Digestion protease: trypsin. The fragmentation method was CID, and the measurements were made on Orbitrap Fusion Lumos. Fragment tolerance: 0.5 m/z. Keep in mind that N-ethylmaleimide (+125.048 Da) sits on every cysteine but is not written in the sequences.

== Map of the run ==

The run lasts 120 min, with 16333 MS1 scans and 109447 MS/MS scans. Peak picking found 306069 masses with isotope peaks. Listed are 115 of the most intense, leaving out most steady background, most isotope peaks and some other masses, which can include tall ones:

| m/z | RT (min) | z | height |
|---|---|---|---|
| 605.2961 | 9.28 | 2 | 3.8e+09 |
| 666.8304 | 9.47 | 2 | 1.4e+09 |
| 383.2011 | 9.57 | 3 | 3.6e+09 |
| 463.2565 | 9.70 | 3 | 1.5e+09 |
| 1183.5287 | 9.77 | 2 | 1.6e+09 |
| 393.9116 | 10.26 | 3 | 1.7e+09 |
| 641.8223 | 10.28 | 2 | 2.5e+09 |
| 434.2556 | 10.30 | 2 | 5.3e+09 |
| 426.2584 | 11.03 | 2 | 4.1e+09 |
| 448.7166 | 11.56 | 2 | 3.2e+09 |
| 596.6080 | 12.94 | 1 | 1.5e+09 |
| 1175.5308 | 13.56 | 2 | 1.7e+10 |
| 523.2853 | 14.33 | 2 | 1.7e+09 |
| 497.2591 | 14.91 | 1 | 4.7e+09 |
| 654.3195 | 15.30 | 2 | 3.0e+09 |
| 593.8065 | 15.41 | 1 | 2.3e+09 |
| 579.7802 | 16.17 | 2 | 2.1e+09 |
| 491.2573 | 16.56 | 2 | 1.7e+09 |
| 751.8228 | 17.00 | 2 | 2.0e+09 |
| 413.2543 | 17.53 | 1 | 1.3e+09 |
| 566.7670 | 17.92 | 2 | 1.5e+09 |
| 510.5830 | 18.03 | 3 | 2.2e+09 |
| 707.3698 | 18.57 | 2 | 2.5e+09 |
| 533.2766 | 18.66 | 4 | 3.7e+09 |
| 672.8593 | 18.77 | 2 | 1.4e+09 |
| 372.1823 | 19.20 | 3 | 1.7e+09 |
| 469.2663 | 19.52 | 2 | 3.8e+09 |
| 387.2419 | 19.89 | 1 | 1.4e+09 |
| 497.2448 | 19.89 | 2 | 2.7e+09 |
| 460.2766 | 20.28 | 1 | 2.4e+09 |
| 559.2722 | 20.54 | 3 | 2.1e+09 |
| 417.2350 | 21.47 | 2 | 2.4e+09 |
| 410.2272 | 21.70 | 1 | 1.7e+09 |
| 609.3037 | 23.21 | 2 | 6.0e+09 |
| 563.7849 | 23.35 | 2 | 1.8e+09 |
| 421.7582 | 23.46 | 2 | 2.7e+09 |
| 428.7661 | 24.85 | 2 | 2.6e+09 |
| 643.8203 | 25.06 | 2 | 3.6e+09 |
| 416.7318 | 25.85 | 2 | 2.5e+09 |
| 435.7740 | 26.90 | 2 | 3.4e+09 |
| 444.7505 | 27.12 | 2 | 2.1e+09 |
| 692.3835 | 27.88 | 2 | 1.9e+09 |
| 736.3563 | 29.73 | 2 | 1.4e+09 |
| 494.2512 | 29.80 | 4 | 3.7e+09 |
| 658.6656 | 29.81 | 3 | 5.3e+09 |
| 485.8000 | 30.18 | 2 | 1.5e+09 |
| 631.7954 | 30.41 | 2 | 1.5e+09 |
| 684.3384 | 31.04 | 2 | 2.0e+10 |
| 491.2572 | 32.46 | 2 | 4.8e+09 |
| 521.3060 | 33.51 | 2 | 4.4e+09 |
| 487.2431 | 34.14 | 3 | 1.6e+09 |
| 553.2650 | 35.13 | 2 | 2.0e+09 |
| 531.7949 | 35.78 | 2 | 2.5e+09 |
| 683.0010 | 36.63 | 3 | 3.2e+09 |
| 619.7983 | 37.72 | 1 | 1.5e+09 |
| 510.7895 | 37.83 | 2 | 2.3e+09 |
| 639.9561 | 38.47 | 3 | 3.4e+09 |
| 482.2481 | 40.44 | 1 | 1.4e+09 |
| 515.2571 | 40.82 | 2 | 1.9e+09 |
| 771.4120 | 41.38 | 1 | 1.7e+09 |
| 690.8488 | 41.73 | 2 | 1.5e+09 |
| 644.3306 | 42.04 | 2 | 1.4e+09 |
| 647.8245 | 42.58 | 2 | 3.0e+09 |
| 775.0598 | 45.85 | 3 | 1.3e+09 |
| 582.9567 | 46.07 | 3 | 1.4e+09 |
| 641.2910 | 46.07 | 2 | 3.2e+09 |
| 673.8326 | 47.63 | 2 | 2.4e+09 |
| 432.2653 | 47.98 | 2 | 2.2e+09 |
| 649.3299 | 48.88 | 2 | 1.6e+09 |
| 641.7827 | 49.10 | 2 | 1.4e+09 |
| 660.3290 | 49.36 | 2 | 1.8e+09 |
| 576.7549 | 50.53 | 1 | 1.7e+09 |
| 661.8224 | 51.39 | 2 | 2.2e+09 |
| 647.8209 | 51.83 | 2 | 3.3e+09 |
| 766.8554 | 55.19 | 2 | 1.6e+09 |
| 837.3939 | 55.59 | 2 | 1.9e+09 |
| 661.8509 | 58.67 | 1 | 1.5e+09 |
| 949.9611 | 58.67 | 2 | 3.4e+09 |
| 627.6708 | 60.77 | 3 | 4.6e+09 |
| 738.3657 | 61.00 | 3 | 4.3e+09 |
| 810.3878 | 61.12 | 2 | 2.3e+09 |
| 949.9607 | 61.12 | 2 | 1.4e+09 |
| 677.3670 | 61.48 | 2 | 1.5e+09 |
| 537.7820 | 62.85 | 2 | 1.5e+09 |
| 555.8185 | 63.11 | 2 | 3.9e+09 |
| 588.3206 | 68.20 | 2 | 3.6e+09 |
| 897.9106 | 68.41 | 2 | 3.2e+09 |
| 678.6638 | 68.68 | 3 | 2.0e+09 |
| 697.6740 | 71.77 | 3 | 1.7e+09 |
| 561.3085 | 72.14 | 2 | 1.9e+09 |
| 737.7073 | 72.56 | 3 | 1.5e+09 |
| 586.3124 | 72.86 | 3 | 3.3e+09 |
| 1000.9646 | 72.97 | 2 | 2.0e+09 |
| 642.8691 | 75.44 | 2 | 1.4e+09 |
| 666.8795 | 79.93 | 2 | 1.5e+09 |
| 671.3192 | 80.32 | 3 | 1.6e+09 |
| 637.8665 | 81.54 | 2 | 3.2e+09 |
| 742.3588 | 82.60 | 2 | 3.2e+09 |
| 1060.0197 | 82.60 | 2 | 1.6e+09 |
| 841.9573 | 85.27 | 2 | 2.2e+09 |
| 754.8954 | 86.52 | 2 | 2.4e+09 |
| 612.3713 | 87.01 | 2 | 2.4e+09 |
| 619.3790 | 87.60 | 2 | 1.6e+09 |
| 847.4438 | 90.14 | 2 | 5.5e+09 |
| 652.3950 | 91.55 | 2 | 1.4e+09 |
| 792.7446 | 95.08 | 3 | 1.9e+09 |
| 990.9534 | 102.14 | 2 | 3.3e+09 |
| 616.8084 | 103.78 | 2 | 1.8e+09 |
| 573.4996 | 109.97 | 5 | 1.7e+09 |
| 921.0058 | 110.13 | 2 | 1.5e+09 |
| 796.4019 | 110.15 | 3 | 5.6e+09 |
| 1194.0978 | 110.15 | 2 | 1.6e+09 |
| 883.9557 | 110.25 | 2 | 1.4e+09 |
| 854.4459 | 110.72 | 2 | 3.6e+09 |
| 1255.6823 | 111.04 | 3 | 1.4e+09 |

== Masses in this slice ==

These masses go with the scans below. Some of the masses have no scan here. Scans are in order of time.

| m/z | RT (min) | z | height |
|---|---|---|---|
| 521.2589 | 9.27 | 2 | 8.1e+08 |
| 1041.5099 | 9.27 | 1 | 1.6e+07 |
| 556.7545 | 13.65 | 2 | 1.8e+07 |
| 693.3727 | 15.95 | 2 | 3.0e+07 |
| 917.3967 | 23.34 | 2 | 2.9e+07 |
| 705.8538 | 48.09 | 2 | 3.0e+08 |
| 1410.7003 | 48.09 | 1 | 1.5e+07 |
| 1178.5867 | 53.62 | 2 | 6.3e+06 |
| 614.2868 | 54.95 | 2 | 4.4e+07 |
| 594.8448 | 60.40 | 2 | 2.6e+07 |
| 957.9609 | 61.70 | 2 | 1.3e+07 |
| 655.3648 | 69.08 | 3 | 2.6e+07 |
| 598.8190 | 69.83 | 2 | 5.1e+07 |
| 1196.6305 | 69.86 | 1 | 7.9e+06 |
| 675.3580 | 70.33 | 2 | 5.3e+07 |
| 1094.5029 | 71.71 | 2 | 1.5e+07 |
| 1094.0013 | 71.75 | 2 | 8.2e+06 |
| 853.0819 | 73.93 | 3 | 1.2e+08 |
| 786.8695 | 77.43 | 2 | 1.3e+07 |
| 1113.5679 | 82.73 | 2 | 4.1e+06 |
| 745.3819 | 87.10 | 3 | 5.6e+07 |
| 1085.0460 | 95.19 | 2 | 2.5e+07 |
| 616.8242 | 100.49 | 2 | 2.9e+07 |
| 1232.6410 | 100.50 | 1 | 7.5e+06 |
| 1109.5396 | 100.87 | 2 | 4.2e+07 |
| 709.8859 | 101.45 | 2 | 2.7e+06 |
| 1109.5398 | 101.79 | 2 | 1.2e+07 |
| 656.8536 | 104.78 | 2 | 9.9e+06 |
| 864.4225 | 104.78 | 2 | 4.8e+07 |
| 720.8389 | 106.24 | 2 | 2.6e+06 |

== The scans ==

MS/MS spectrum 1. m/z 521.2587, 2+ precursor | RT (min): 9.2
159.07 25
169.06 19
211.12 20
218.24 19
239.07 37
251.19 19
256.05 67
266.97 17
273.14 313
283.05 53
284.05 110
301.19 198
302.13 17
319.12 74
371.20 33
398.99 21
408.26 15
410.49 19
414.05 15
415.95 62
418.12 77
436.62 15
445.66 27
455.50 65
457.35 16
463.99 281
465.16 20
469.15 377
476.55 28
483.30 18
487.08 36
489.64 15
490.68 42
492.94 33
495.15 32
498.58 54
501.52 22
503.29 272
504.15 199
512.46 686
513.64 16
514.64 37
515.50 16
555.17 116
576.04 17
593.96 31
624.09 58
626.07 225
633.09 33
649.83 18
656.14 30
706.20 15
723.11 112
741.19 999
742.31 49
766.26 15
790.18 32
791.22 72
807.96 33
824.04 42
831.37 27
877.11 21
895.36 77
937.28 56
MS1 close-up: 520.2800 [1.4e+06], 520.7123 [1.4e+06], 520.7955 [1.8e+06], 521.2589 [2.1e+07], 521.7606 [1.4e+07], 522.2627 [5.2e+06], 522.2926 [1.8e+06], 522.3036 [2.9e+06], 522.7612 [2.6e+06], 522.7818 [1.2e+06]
Peak annotations: {"W immonium": 159.07, "a2": 273.14, "b2-18": 283.05, "b2-17": 284.05, "b2 or y3-18": 301.19, "y3": 319.12, "y7^2": 371.20, "b3-17": 398.99, "b3": 415.95, "y4": 418.12, "y8^2": 463.99, "b4-18": 469.15, "b4": 487.08, "p-18^2": 512.46, "y5": 555.17, "b5": 624.09, "y6": 626.07, "b6": 723.11, "y7": 741.19, "y7 13C": 742.31, "b7": 824.04, "b8-18": 877.11, "b8": 895.36}
Plausible peptides:
1) NWDAHVTAK - 99%

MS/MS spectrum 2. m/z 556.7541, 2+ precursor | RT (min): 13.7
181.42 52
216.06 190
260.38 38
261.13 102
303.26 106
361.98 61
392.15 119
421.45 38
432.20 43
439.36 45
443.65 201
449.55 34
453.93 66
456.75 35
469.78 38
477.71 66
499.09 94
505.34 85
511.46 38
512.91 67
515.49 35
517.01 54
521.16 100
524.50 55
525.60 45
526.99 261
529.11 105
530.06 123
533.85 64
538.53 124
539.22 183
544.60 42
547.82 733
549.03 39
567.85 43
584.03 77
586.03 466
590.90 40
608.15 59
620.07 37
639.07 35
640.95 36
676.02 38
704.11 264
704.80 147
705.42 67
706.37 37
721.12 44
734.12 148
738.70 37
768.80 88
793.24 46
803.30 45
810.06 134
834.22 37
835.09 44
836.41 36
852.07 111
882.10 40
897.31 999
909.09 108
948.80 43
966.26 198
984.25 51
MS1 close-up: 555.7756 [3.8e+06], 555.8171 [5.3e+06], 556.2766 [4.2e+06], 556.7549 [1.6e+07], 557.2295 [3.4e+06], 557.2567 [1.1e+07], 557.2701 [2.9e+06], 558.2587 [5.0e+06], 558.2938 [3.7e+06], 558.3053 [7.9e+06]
Peak annotations: {"b2": 216.06, "y2": 261.13, "b3-17": 361.98, "y3": 392.15, "y4": 505.34, "p-18^2": 547.82, "b5": 608.15, "b6-17": 704.11, "b6": 721.12, "y6": 734.12, "b7-18": 834.22, "b7": 852.07, "y7": 897.31, "b8": 966.26}
Plausible peptides:
1) SQYNDIMNK - 99%

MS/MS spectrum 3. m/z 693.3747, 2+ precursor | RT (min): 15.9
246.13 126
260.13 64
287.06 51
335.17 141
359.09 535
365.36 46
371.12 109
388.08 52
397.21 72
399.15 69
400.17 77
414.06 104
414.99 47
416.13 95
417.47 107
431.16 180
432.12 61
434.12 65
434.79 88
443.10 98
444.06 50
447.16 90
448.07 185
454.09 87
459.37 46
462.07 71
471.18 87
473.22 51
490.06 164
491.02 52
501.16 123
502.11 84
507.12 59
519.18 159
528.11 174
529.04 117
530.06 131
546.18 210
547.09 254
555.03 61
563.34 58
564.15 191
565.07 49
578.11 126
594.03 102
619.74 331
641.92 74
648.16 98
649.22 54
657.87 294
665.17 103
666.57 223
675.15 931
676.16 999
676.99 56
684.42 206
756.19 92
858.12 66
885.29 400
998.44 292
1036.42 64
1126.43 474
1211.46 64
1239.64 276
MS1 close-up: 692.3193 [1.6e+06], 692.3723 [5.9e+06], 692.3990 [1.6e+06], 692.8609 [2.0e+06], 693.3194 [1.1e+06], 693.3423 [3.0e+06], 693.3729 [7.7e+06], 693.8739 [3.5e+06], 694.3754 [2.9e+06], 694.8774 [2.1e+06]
Peak annotations: {"y2": 260.13, "a3 or y3-17": 371.12, "y3": 388.08, "b3": 399.15, "b7^2": 443.10, "y4": 501.16, "b4": 528.11, "p-18^2": 684.42, "b6": 756.19, "b7": 885.29, "b8": 998.44, "b9": 1126.43, "b10": 1239.64}
Plausible peptides:
1) RLEENNELQIK - 99%

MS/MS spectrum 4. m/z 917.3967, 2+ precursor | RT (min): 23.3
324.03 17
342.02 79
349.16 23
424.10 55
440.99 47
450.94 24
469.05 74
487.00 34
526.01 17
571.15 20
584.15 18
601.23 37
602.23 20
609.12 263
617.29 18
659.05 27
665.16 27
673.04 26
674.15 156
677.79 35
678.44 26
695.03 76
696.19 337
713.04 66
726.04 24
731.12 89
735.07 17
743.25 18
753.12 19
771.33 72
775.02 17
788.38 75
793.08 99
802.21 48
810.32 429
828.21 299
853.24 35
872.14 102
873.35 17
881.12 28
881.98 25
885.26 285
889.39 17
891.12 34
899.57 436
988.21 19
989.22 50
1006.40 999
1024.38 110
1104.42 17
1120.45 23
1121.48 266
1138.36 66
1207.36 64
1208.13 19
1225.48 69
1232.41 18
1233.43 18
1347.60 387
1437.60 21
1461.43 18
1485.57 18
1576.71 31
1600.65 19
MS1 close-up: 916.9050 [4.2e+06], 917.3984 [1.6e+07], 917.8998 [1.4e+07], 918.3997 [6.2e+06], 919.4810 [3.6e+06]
Peak annotations: {"y3": 349.16, "b4-18": 469.05, "b4": 487.00, "b5": 584.15, "y5": 609.12, "y12^2": 674.15, "y6 or b6-17": 696.19, "y13^2": 731.12, "y7": 810.32, "b7": 828.21, "y9": 1006.40, "b9": 1024.38, "b10-18": 1120.45, "y10": 1121.48, "b10": 1138.36, "b11-18": 1207.36, "b11": 1225.48, "y12": 1347.60, "b13": 1485.57, "y14": 1576.71}
Plausible peptides:
1) EQDNPEDPVNSPYSSR - 99%

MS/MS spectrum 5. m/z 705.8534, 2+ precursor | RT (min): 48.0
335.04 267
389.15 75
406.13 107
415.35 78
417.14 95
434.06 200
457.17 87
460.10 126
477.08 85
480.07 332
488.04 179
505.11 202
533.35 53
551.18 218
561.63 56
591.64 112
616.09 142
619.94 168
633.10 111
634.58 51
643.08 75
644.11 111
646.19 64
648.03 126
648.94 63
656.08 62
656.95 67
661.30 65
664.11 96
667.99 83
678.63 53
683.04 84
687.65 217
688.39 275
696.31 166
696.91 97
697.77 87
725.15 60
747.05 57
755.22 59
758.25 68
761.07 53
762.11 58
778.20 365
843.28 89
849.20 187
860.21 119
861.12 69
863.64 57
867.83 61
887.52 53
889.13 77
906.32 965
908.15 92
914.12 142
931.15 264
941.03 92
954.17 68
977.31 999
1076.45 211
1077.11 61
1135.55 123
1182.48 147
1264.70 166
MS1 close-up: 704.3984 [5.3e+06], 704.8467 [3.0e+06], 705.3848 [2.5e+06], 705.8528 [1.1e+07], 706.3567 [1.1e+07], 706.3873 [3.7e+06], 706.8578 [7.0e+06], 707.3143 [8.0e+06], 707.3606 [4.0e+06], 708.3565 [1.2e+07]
Peak annotations: {"b3": 335.04, "a4 or y3-17": 406.13, "b4": 434.06, "a5": 477.08, "y4": 480.07, "b5-17": 488.04, "b5": 505.11, "y5": 551.18, "b7-17": 616.09, "b7": 633.10, "y6-18": 646.19, "y6": 664.11, "p-18^2": 696.91, "y7": 778.20, "b9-17": 843.28, "y8": 849.20, "b9": 860.21, "b9 13C": 861.12, "y9": 906.32, "y10": 977.31, "y11": 1076.45, "b12": 1135.55}
Plausible peptides:
1) GNYVAGANIAGFEK - 99%

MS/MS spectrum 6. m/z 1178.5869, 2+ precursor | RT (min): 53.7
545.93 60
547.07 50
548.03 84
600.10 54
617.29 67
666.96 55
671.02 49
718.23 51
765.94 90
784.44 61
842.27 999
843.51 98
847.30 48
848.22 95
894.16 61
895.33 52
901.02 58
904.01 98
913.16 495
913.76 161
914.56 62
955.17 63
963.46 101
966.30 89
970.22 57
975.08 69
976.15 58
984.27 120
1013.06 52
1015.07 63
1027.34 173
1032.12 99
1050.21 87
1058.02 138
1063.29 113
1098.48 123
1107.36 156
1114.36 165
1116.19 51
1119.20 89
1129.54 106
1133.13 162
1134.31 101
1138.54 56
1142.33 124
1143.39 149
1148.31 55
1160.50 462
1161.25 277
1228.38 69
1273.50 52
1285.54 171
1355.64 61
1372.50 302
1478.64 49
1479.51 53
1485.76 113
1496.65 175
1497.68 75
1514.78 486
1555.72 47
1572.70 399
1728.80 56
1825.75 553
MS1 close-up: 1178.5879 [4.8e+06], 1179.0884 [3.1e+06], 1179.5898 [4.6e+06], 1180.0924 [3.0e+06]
Peak annotations: {"y5": 617.29, "b8": 784.44, "y8": 842.27, "y19^2": 913.16, "b10-18": 966.30, "y9": 970.22, "b10": 984.27, "y10": 1027.34, "y22^2": 1058.02, "y11": 1114.36, "y12": 1228.38, "y13": 1285.54, "y14": 1372.50, "y15": 1485.76, "b16-18": 1496.65, "b16": 1514.78, "y16-17": 1555.72, "y16": 1572.70, "y18": 1728.80, "y19": 1825.75}
Plausible peptides:
1) LQGMTPGVSISGNSGQPGANQSIR - 99%

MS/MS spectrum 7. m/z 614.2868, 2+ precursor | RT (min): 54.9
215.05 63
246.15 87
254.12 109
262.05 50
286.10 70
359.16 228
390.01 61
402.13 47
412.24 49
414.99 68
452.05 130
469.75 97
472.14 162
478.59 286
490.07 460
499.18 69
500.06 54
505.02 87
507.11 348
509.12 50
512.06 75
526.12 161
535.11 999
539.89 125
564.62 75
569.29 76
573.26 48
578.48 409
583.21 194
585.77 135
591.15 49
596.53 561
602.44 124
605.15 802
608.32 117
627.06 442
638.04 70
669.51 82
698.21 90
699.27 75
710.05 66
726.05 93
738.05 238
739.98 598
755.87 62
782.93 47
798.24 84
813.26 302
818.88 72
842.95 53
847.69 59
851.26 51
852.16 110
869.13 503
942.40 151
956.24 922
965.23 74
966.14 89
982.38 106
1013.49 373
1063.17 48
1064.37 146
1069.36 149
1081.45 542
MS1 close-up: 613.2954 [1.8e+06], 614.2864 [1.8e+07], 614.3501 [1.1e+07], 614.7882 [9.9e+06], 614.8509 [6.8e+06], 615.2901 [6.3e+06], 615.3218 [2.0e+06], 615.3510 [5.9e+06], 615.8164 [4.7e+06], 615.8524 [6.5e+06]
Peak annotations: {"b3-18": 254.12, "y2": 262.05, "b4": 359.16, "y3-18": 472.14, "y7^2": 478.59, "y3": 490.07, "y8-18^2": 526.12, "y8^2": 535.11, "a6": 573.26, "y9^2": 578.48, "b6-18": 583.21, "p-18^2": 605.15, "y4": 627.06, "b7": 738.05, "y5": 739.98, "y6-18": 851.26, "y6-17": 852.16, "y6": 869.13, "y7": 956.24, "b8": 966.14, "b9-18": 1063.17, "y8": 1069.36, "b9": 1081.45}
Plausible peptides:
1) ASLSELHCDK - 99%

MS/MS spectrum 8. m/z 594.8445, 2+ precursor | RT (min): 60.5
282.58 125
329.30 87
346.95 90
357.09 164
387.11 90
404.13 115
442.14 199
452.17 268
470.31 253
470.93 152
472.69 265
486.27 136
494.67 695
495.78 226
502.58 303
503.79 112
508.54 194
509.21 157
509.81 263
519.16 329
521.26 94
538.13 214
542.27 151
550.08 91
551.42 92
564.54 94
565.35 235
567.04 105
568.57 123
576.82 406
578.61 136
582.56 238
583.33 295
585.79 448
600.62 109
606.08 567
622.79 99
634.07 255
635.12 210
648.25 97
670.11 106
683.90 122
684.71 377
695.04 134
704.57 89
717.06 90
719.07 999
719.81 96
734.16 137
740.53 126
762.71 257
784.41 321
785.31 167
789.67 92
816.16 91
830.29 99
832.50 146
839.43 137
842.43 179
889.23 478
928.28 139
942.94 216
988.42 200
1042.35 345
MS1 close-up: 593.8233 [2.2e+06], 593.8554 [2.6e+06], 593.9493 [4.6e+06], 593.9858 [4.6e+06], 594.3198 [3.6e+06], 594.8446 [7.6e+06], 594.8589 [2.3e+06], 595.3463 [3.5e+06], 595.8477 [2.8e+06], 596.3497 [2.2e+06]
Peak annotations: {"y3": 346.95, "b4": 357.09, "y4": 404.13, "a5": 442.14, "b5-18": 452.17, "b5": 470.31, "y10^2": 494.67, "y5": 519.16, "b6": 583.33, "p-18^2": 585.79, "y6": 606.08, "b7": 670.11, "y7": 719.07, "y8": 832.50, "b9": 842.43, "y9": 889.23, "y10": 988.42, "b11": 1042.35}
Plausible peptides:
1) ISVGILSDGTVK - 99%

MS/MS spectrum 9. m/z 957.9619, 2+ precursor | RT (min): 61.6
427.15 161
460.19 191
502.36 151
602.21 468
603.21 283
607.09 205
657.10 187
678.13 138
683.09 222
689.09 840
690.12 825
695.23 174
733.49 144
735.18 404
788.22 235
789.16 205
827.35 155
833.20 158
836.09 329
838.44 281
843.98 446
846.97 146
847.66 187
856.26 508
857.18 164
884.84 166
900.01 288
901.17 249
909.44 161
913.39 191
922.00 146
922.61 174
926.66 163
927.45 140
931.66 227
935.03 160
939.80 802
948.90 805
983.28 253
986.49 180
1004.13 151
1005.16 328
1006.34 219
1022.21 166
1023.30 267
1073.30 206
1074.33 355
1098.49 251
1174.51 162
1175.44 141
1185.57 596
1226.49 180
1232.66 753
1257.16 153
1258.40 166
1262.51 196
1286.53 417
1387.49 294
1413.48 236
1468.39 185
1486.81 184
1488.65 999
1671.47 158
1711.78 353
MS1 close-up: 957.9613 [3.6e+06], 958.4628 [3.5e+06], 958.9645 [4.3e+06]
Peak annotations: {"b4": 427.15, "y4": 460.19, "y5": 607.09, "y6": 678.13, "y7": 735.18, "y8": 836.09, "p-18^2": 948.90, "y9": 983.28, "y10": 1098.49, "y11": 1185.57, "y12": 1286.53, "y13": 1387.49, "y14": 1488.65}
Plausible peptides:
1) QNAITTTSDFTGAFNQAK - 99%

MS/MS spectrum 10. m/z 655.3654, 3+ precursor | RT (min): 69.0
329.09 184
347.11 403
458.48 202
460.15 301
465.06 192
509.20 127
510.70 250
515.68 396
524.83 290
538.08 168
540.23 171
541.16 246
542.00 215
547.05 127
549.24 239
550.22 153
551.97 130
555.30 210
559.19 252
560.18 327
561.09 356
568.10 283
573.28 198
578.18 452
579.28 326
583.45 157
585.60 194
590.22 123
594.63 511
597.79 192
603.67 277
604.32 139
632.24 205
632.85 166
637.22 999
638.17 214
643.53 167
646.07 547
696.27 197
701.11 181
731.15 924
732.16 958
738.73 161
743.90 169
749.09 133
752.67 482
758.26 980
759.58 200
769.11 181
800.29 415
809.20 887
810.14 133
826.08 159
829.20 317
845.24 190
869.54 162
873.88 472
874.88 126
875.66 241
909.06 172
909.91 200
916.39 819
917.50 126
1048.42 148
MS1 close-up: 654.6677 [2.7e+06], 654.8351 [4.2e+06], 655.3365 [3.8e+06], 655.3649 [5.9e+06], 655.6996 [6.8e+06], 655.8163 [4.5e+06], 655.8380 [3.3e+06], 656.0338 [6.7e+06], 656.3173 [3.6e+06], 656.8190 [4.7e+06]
Peak annotations: {"y3-18": 329.09, "y3": 347.11, "y4": 460.15, "b11-18^2": 515.68, "b11^2": 524.83, "a6": 549.24, "y11^2": 551.97, "b6-18 or b12-18^2": 559.19, "y5": 573.28, "b13^2": 603.67, "b14^2": 632.24, "b15^2": 696.27, "b16-18^2": 743.90, "b16^2": 752.67, "y7": 758.26, "b17^2": 809.20, "y18^2": 869.54, "b18^2": 873.88, "b19^2": 909.91, "y9": 916.39, "y9 13C": 917.50, "b11": 1048.42}
Plausible peptides:
1) ILAAHAGLDSVSAGQLIEAK - 99%

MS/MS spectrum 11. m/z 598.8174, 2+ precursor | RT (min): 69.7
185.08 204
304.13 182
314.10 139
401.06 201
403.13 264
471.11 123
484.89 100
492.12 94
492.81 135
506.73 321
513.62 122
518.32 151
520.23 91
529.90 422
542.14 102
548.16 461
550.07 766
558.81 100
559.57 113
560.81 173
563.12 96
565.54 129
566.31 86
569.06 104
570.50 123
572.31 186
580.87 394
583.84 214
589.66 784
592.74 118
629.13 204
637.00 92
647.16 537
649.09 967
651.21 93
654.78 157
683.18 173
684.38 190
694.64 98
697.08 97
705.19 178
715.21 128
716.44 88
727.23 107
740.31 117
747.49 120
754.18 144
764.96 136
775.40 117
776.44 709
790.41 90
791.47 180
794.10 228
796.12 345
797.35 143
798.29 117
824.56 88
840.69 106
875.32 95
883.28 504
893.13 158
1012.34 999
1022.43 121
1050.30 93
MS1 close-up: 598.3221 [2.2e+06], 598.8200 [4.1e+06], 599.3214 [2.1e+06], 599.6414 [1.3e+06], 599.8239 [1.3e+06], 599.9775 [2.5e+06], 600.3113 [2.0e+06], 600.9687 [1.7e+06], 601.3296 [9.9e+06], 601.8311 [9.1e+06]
Peak annotations: {"b2": 185.08, "y2": 304.13, "b3": 314.10, "b4": 401.06, "y3": 403.13, "y8^2": 506.73, "b5": 548.16, "y4": 550.07, "y9^2": 563.12, "p-18^2": 589.66, "b6-18": 629.13, "b6": 647.16, "y5": 649.09, "b7": 794.10, "y6": 796.12, "b8-18": 875.32, "y7": 883.28, "b8": 893.13, "y8": 1012.34, "b9": 1022.43}
Plausible peptides:
1) AIESFVFVER - 99%

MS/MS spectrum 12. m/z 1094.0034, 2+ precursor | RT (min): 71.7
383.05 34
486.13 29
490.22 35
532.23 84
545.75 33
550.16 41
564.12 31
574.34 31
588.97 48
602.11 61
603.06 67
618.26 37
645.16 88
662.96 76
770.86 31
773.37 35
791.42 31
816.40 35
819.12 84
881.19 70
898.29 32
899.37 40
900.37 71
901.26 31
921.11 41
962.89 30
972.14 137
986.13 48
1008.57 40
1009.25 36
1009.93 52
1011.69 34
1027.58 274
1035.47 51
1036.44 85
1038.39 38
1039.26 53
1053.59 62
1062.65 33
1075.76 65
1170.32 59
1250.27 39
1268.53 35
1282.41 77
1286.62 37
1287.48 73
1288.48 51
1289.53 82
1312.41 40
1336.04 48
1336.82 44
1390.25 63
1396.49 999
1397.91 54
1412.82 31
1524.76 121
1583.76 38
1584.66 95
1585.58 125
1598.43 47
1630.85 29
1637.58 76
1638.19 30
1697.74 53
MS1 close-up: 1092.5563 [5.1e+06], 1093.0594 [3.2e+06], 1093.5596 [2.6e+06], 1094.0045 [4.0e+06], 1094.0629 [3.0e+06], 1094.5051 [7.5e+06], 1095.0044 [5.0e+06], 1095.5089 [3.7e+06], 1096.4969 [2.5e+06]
Peak annotations: {"y3": 490.22, "b5-18": 532.23, "b5": 550.16, "y4": 588.97, "b6-18": 645.16, "b7-18": 773.37, "b7": 791.42, "y13^2": 819.12, "y6": 881.19, "y8": 1039.26, "y9": 1170.32, "y10-17": 1282.41, "b12-17": 1289.53, "y11": 1396.49, "y12": 1524.76, "b14": 1598.43, "y13": 1637.58, "b15": 1697.74}
Plausible peptides:
1) VATYDLKPEMSAYEVCDK - 99%

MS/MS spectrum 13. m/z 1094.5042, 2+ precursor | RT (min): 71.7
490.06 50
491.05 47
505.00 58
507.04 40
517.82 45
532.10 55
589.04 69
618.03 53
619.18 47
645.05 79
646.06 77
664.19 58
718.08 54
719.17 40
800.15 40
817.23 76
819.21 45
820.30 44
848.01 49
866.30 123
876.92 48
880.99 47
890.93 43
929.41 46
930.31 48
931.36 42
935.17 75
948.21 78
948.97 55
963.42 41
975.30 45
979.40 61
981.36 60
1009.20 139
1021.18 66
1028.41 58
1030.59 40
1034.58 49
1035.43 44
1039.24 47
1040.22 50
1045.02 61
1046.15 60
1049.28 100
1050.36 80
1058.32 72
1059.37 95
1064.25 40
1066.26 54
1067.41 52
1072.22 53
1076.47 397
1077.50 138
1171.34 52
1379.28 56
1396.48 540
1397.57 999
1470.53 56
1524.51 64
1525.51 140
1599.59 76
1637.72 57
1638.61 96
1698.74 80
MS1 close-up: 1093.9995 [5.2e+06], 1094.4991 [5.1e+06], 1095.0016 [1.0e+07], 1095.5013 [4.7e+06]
Peak annotations: {"y3": 490.06, "b5-18": 532.10, "y4": 589.04, "y5": 718.08, "y14^2": 876.92, "y7-17": 935.17, "y16^2": 1009.20, "y8": 1039.24, "y11": 1396.48, "y12": 1524.51, "y13": 1637.72}
Plausible peptides:
1) VATYDLKPEMSAYEVCDK via the M+1 peak - 99%

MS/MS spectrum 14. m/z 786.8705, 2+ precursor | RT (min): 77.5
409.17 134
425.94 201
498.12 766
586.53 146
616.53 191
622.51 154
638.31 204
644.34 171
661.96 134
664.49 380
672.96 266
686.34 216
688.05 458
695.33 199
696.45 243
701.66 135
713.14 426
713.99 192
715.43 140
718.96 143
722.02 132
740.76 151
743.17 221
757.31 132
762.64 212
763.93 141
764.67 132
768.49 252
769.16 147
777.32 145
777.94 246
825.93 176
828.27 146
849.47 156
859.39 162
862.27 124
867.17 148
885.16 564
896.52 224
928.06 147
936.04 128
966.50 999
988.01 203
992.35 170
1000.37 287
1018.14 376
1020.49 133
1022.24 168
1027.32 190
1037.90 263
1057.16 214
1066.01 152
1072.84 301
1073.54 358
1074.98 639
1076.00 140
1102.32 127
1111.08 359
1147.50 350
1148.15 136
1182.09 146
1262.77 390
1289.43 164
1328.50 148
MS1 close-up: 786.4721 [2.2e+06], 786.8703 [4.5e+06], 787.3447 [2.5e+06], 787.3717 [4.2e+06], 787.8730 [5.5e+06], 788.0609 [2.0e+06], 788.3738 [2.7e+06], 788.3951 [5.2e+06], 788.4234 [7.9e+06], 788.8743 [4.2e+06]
Peak annotations: {"b3": 425.94, "y4": 498.12, "b5": 688.05, "y6": 713.14, "y6 13C": 713.99, "p-18^2": 777.94, "y7": 828.27, "y8": 885.16, "y9": 1000.37, "b9-18": 1057.16, "b9": 1074.98, "b9 13C": 1076.00, "y10": 1147.50}
Plausible peptides:
1) FYDFDGDNTPIIR - 99%

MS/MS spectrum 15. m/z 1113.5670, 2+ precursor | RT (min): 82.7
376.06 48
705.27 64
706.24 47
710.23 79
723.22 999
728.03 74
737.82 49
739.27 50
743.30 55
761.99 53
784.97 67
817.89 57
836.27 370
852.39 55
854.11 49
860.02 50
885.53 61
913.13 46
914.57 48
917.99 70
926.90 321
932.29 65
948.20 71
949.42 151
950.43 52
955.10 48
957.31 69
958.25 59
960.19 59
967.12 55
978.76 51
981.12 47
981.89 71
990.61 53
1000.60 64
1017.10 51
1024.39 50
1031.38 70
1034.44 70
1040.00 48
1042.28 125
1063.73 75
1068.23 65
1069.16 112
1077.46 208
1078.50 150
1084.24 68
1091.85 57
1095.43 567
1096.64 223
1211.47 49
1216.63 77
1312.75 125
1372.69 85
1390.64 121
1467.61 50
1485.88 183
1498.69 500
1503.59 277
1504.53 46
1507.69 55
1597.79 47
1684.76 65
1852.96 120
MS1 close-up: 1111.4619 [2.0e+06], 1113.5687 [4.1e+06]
Peak annotations: {"y3": 376.06, "y6-18": 705.27, "b8-18": 710.23, "y6": 723.22, "y7": 836.27, "y17^2": 926.90, "y8-17": 932.29, "y8": 949.42, "y8 13C": 950.43, "y19^2": 1034.44, "y9-17": 1095.43, "y10": 1211.47, "y11": 1312.75, "b14-18": 1372.69, "b14": 1390.64, "b15-18": 1485.88, "y13": 1498.69, "b15": 1503.59, "b15 13C": 1504.53, "y14": 1597.79, "y15": 1684.76, "y17": 1852.96}
Plausible peptides:
1) SASQPASVGETVYLLPYSTQK - 99%

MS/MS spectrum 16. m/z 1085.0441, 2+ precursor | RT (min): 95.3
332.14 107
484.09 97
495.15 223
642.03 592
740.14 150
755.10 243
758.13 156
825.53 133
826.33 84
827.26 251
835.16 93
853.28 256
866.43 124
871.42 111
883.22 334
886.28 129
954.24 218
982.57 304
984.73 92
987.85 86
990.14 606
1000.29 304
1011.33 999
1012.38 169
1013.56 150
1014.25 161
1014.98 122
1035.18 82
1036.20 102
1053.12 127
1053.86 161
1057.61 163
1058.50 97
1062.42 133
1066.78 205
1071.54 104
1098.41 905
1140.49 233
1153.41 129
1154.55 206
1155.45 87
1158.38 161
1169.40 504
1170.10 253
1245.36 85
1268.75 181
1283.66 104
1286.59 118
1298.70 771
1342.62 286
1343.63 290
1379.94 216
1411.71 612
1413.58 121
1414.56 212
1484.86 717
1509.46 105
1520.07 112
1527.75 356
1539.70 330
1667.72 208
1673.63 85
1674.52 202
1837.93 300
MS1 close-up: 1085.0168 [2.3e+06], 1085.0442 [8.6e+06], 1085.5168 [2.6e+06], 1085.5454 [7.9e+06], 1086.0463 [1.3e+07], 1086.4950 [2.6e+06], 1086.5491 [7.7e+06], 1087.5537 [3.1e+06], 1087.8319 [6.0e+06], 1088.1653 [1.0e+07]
Peak annotations: {"y3": 332.14, "b5-18": 484.09, "y4": 495.15, "y5": 642.03, "b7-18": 740.14, "y6": 755.10, "b7": 758.13, "b8-18": 853.28, "b8": 871.42, "y7": 883.22, "y8": 954.24, "b9": 1000.29, "y9": 1011.33, "y9 13C": 1012.38, "b10": 1071.54, "y10": 1098.41, "b11-18": 1140.49, "b11": 1158.38, "y11": 1169.40, "b13": 1286.59, "y12": 1298.70, "y13": 1411.71, "b14": 1414.56, "b15": 1527.75, "y14": 1539.70, "y15": 1667.72, "b16": 1674.52, "b17": 1837.93}
Plausible peptides:
1) ESALTQQLEASGAQIFYGQK - 99%

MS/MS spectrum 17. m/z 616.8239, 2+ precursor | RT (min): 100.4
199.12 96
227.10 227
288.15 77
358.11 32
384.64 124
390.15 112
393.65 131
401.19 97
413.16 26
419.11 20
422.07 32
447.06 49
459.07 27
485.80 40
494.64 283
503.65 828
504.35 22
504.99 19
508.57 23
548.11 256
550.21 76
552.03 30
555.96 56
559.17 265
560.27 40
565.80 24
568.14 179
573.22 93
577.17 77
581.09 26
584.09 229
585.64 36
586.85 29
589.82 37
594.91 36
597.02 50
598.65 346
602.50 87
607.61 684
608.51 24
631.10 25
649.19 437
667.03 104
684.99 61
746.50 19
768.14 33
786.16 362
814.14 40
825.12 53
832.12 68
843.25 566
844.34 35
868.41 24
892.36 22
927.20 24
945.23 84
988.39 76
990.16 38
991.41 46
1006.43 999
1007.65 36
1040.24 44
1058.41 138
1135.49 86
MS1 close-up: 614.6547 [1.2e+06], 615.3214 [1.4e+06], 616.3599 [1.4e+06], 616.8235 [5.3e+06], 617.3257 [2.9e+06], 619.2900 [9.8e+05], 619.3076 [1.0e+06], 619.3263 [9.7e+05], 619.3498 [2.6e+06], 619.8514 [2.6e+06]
Peak annotations: {"a2": 199.12, "b2": 227.10, "y2": 288.15, "y6-18^2": 384.64, "b3": 390.15, "y6^2": 393.65, "y3": 401.19, "a4": 419.11, "b4": 447.06, "y8-18^2": 494.64, "y8^2": 503.65, "y4": 548.11, "y9-18^2": 559.17, "y9^2": 568.14, "b5": 584.09, "p-18^2": 607.61, "y5": 649.19, "b6-18": 667.03, "b6": 684.99, "y6": 786.16, "b7-18": 814.14, "b7": 832.12, "y7": 843.25, "y7 13C": 844.34, "b8-18": 927.20, "b8": 945.23, "y8-18": 988.39, "y8": 1006.43, "b9": 1058.41, "y9": 1135.49}
Plausible peptides:
1) PEYGHTFILR - 99%

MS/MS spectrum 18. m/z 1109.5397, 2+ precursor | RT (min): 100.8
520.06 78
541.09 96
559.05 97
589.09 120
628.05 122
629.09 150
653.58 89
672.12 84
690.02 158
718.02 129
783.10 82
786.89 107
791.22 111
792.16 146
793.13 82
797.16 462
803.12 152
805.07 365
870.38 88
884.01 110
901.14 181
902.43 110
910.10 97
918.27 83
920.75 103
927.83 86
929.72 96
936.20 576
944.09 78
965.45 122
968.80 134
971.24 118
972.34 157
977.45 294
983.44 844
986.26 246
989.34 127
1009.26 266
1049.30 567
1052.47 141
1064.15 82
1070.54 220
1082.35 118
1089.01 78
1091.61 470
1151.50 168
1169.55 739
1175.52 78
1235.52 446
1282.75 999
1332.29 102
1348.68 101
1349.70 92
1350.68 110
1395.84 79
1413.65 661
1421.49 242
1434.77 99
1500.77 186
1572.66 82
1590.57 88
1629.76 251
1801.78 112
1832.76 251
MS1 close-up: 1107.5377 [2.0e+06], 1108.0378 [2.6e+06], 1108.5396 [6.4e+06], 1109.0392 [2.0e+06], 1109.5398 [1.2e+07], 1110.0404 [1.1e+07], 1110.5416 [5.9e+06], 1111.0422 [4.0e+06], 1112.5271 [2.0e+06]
Peak annotations: {"y5": 589.09, "b8": 797.16, "y7": 805.07, "y8-18": 918.27, "y8": 936.20, "b10-18": 965.45, "b10": 983.44, "y9": 1049.30, "b11-18": 1052.47, "b11": 1070.54, "b12-18": 1151.50, "b12": 1169.55, "y11": 1235.52, "b13": 1282.75, "b14-18": 1395.84, "b14": 1413.65, "y13": 1421.49, "b15": 1500.77, "b16": 1629.76, "b18": 1801.78, "y17": 1832.76}
Plausible peptides:
1) LSGKPTNVSVSVIMSEGDGIC - 99%

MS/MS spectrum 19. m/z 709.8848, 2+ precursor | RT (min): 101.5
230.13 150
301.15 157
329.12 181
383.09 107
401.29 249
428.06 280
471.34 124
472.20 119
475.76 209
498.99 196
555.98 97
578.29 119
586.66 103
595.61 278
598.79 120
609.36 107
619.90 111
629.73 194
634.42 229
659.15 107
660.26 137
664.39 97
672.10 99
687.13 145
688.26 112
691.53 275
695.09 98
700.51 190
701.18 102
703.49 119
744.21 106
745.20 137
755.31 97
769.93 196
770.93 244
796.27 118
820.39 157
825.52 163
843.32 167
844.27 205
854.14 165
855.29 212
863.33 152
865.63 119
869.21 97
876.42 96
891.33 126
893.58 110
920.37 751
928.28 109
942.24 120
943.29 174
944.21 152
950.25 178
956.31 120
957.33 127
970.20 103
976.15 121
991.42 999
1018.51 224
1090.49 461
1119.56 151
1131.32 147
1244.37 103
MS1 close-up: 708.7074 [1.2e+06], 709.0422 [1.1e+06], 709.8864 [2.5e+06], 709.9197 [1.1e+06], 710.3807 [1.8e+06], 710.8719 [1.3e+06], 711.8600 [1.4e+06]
Peak annotations: {"b2": 230.13, "a3": 301.15, "b3": 329.12, "y3-18": 383.09, "y3": 401.29, "b4": 428.06, "b5": 498.99, "b6": 555.98, "y7": 863.33, "y8": 920.37, "y9": 991.42, "b10": 1018.51, "y10": 1090.49, "b11": 1131.32, "b12": 1244.37}
Plausible peptides:
1) N(deam)NVVAGYDIALLR - 80%
2) NN(deam)VVAGYDIALLR - 20%
The doubt is over which residue is modified.

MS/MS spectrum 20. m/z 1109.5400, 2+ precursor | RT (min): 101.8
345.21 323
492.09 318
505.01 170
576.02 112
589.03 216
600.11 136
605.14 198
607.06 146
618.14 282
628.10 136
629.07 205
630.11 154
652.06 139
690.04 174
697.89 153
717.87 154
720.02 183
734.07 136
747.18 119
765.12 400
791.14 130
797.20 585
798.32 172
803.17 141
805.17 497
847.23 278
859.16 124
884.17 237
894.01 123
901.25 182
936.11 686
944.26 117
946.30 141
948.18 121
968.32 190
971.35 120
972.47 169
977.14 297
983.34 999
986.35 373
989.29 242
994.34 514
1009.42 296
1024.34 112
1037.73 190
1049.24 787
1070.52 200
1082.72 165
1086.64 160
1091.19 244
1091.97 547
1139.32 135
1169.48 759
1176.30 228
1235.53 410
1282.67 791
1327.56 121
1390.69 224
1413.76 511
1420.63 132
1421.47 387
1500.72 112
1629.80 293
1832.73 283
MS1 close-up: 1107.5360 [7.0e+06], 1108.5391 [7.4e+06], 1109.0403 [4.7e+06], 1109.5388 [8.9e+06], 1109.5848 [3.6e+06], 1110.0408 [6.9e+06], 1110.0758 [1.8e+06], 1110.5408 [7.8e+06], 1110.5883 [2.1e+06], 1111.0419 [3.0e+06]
The same precursor as scan 18. Shared peaks include scan 18's b16, y5, y7, y8, y9, y11, y13 and y17.
Peak annotations: {"b10^2": 492.09, "y5": 589.03, "b8": 797.20, "b8 13C": 798.32, "y7": 805.17, "b9": 884.17, "y8": 936.11, "b10": 983.34, "b20^2": 986.35, "y19^2": 1009.42, "y9": 1049.24, "b11": 1070.52, "b12": 1169.48, "y11": 1235.53, "b13": 1282.67, "b14": 1413.76, "y13": 1421.47, "b15": 1500.72, "b16": 1629.80, "y17": 1832.73}
Plausible peptides:
1) LSGKPTNVSVSVIMSEGDGIC - 99%

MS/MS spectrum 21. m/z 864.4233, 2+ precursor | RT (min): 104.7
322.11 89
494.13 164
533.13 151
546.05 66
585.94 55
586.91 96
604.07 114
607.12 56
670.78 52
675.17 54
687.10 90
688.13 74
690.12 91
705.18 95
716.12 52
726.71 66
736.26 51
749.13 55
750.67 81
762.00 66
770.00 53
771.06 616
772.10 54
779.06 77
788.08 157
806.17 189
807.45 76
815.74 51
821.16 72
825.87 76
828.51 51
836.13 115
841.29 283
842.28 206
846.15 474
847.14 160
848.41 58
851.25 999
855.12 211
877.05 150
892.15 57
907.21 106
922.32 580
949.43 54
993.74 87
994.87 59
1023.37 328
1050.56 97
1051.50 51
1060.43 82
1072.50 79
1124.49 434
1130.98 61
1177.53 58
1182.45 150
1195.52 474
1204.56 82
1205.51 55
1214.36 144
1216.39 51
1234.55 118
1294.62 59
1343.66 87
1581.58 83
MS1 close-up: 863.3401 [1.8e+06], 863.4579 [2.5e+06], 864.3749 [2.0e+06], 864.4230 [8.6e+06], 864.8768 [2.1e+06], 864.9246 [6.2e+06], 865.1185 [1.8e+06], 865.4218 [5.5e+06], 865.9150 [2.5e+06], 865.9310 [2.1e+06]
Peak annotations: {"y2": 322.11, "y4": 494.13, "b5": 533.13, "b6-18": 585.94, "b6": 604.07, "y5": 607.12, "b7-18": 687.10, "b7": 705.18, "y6-18": 736.26, "y14^2": 779.06, "b8-18": 788.08, "b8": 806.17, "y15^2": 836.13, "y7": 851.25, "p-18^2": 855.12, "b9": 877.05, "y8": 922.32, "y9": 1023.37, "y10": 1124.49, "y11-18": 1177.53, "y11": 1195.52, "b12-18": 1216.39, "b12": 1234.55, "y12": 1294.62}
Plausible peptides:
1) GNFDVATTAPFIGDFR - 99%

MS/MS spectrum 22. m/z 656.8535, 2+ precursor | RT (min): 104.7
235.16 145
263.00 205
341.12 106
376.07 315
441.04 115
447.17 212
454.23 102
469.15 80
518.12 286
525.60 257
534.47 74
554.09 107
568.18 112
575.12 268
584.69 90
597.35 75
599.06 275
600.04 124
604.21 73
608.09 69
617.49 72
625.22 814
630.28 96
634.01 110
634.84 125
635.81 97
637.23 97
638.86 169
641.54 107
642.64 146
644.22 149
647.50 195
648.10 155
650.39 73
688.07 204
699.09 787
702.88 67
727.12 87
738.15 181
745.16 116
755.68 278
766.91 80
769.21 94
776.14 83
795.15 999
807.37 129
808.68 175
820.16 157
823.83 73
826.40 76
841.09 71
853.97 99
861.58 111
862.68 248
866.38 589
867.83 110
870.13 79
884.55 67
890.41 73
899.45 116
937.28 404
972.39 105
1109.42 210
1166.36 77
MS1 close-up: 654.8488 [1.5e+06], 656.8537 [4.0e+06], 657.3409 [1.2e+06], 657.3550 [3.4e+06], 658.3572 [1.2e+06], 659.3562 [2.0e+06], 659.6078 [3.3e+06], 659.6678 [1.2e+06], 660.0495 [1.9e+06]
Peak annotations: {"b2": 263.00, "y3": 341.12, "b3": 376.07, "b4": 447.17, "y4": 454.23, "y10^2": 469.15, "b5": 518.12, "y5": 568.18, "b6": 575.12, "y6-17": 608.09, "y6": 625.22, "y7": 738.15, "b8": 745.16, "y8": 795.15, "y9": 866.38, "y10": 937.28, "b10": 972.39, "b11": 1109.42, "b12": 1166.36}
Plausible peptides:
1) DFLAAGIGNIHGK - 99%

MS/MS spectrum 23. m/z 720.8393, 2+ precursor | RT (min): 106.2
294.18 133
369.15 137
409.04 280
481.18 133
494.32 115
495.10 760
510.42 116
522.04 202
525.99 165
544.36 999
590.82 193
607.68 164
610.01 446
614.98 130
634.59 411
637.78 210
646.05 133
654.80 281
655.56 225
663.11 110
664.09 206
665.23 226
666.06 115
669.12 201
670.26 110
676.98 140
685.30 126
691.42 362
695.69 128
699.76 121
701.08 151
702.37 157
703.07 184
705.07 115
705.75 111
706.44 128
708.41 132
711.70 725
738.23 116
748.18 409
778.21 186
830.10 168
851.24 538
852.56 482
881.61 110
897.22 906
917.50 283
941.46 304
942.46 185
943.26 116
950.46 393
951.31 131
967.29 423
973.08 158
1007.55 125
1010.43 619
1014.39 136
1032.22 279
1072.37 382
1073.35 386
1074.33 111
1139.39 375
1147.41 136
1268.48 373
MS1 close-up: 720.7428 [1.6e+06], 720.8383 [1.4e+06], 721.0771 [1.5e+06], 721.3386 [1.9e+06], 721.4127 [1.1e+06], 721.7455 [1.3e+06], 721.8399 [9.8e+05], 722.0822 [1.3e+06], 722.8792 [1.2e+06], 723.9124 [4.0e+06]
Peak annotations: {"y2": 294.18, "y3": 409.04, "y4": 522.04, "b5-18": 525.99, "b5": 544.36, "y9^2": 634.59, "y5": 669.12, "y5 13C": 670.26, "p-18^2": 711.70, "y6": 897.22, "y7": 1010.43, "b8-18": 1014.39, "b8": 1032.22, "y8": 1139.39, "b9": 1147.41, "y9": 1268.48}
Plausible peptides:
1) TAEEICFLDFK - 99%

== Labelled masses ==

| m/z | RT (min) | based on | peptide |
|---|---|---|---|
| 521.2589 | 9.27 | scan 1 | NWDAHVTAK |
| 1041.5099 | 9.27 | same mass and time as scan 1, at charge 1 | NWDAHVTAK |
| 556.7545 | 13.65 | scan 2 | SQYNDIMNK |
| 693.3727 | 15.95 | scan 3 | RLEENNELQIK |
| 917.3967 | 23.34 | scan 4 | EQDNPEDPVNSPYSSR |
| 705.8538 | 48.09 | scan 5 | GNYVAGANIAGFEK |
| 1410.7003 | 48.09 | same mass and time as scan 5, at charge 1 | GNYVAGANIAGFEK |
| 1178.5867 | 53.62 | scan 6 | LQGMTPGVSISGNSGQPGANQSIR |
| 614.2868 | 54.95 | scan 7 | ASLSELHCDK |
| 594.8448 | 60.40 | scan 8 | ISVGILSDGTVK |
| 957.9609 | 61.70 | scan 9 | QNAITTTSDFTGAFNQAK |
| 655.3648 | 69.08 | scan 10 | ILAAHAGLDSVSAGQLIEAK |
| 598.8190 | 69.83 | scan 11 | AIESFVFVER |
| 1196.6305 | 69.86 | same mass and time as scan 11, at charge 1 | AIESFVFVER |
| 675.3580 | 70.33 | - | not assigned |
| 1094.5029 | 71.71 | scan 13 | VATYDLKPEMSAYEVCDK via the M+1 peak |
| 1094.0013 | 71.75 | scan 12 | VATYDLKPEMSAYEVCDK |
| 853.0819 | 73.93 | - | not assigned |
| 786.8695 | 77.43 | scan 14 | FYDFDGDNTPIIR |
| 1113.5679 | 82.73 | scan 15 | SASQPASVGETVYLLPYSTQK |
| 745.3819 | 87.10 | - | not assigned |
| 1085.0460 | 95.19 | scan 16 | ESALTQQLEASGAQIFYGQK |
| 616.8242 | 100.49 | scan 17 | PEYGHTFILR |
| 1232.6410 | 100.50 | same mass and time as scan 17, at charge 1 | PEYGHTFILR |
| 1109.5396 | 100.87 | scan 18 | LSGKPTNVSVSVIMSEGDGIC |
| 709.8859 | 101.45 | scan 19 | N(deam)NVVAGYDIALLR (site uncertain) |
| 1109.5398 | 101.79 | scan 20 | LSGKPTNVSVSVIMSEGDGIC |
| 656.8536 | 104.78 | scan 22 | DFLAAGIGNIHGK |
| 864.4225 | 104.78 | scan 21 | GNFDVATTAPFIGDFR |
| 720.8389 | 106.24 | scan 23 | TAEEICFLDFK |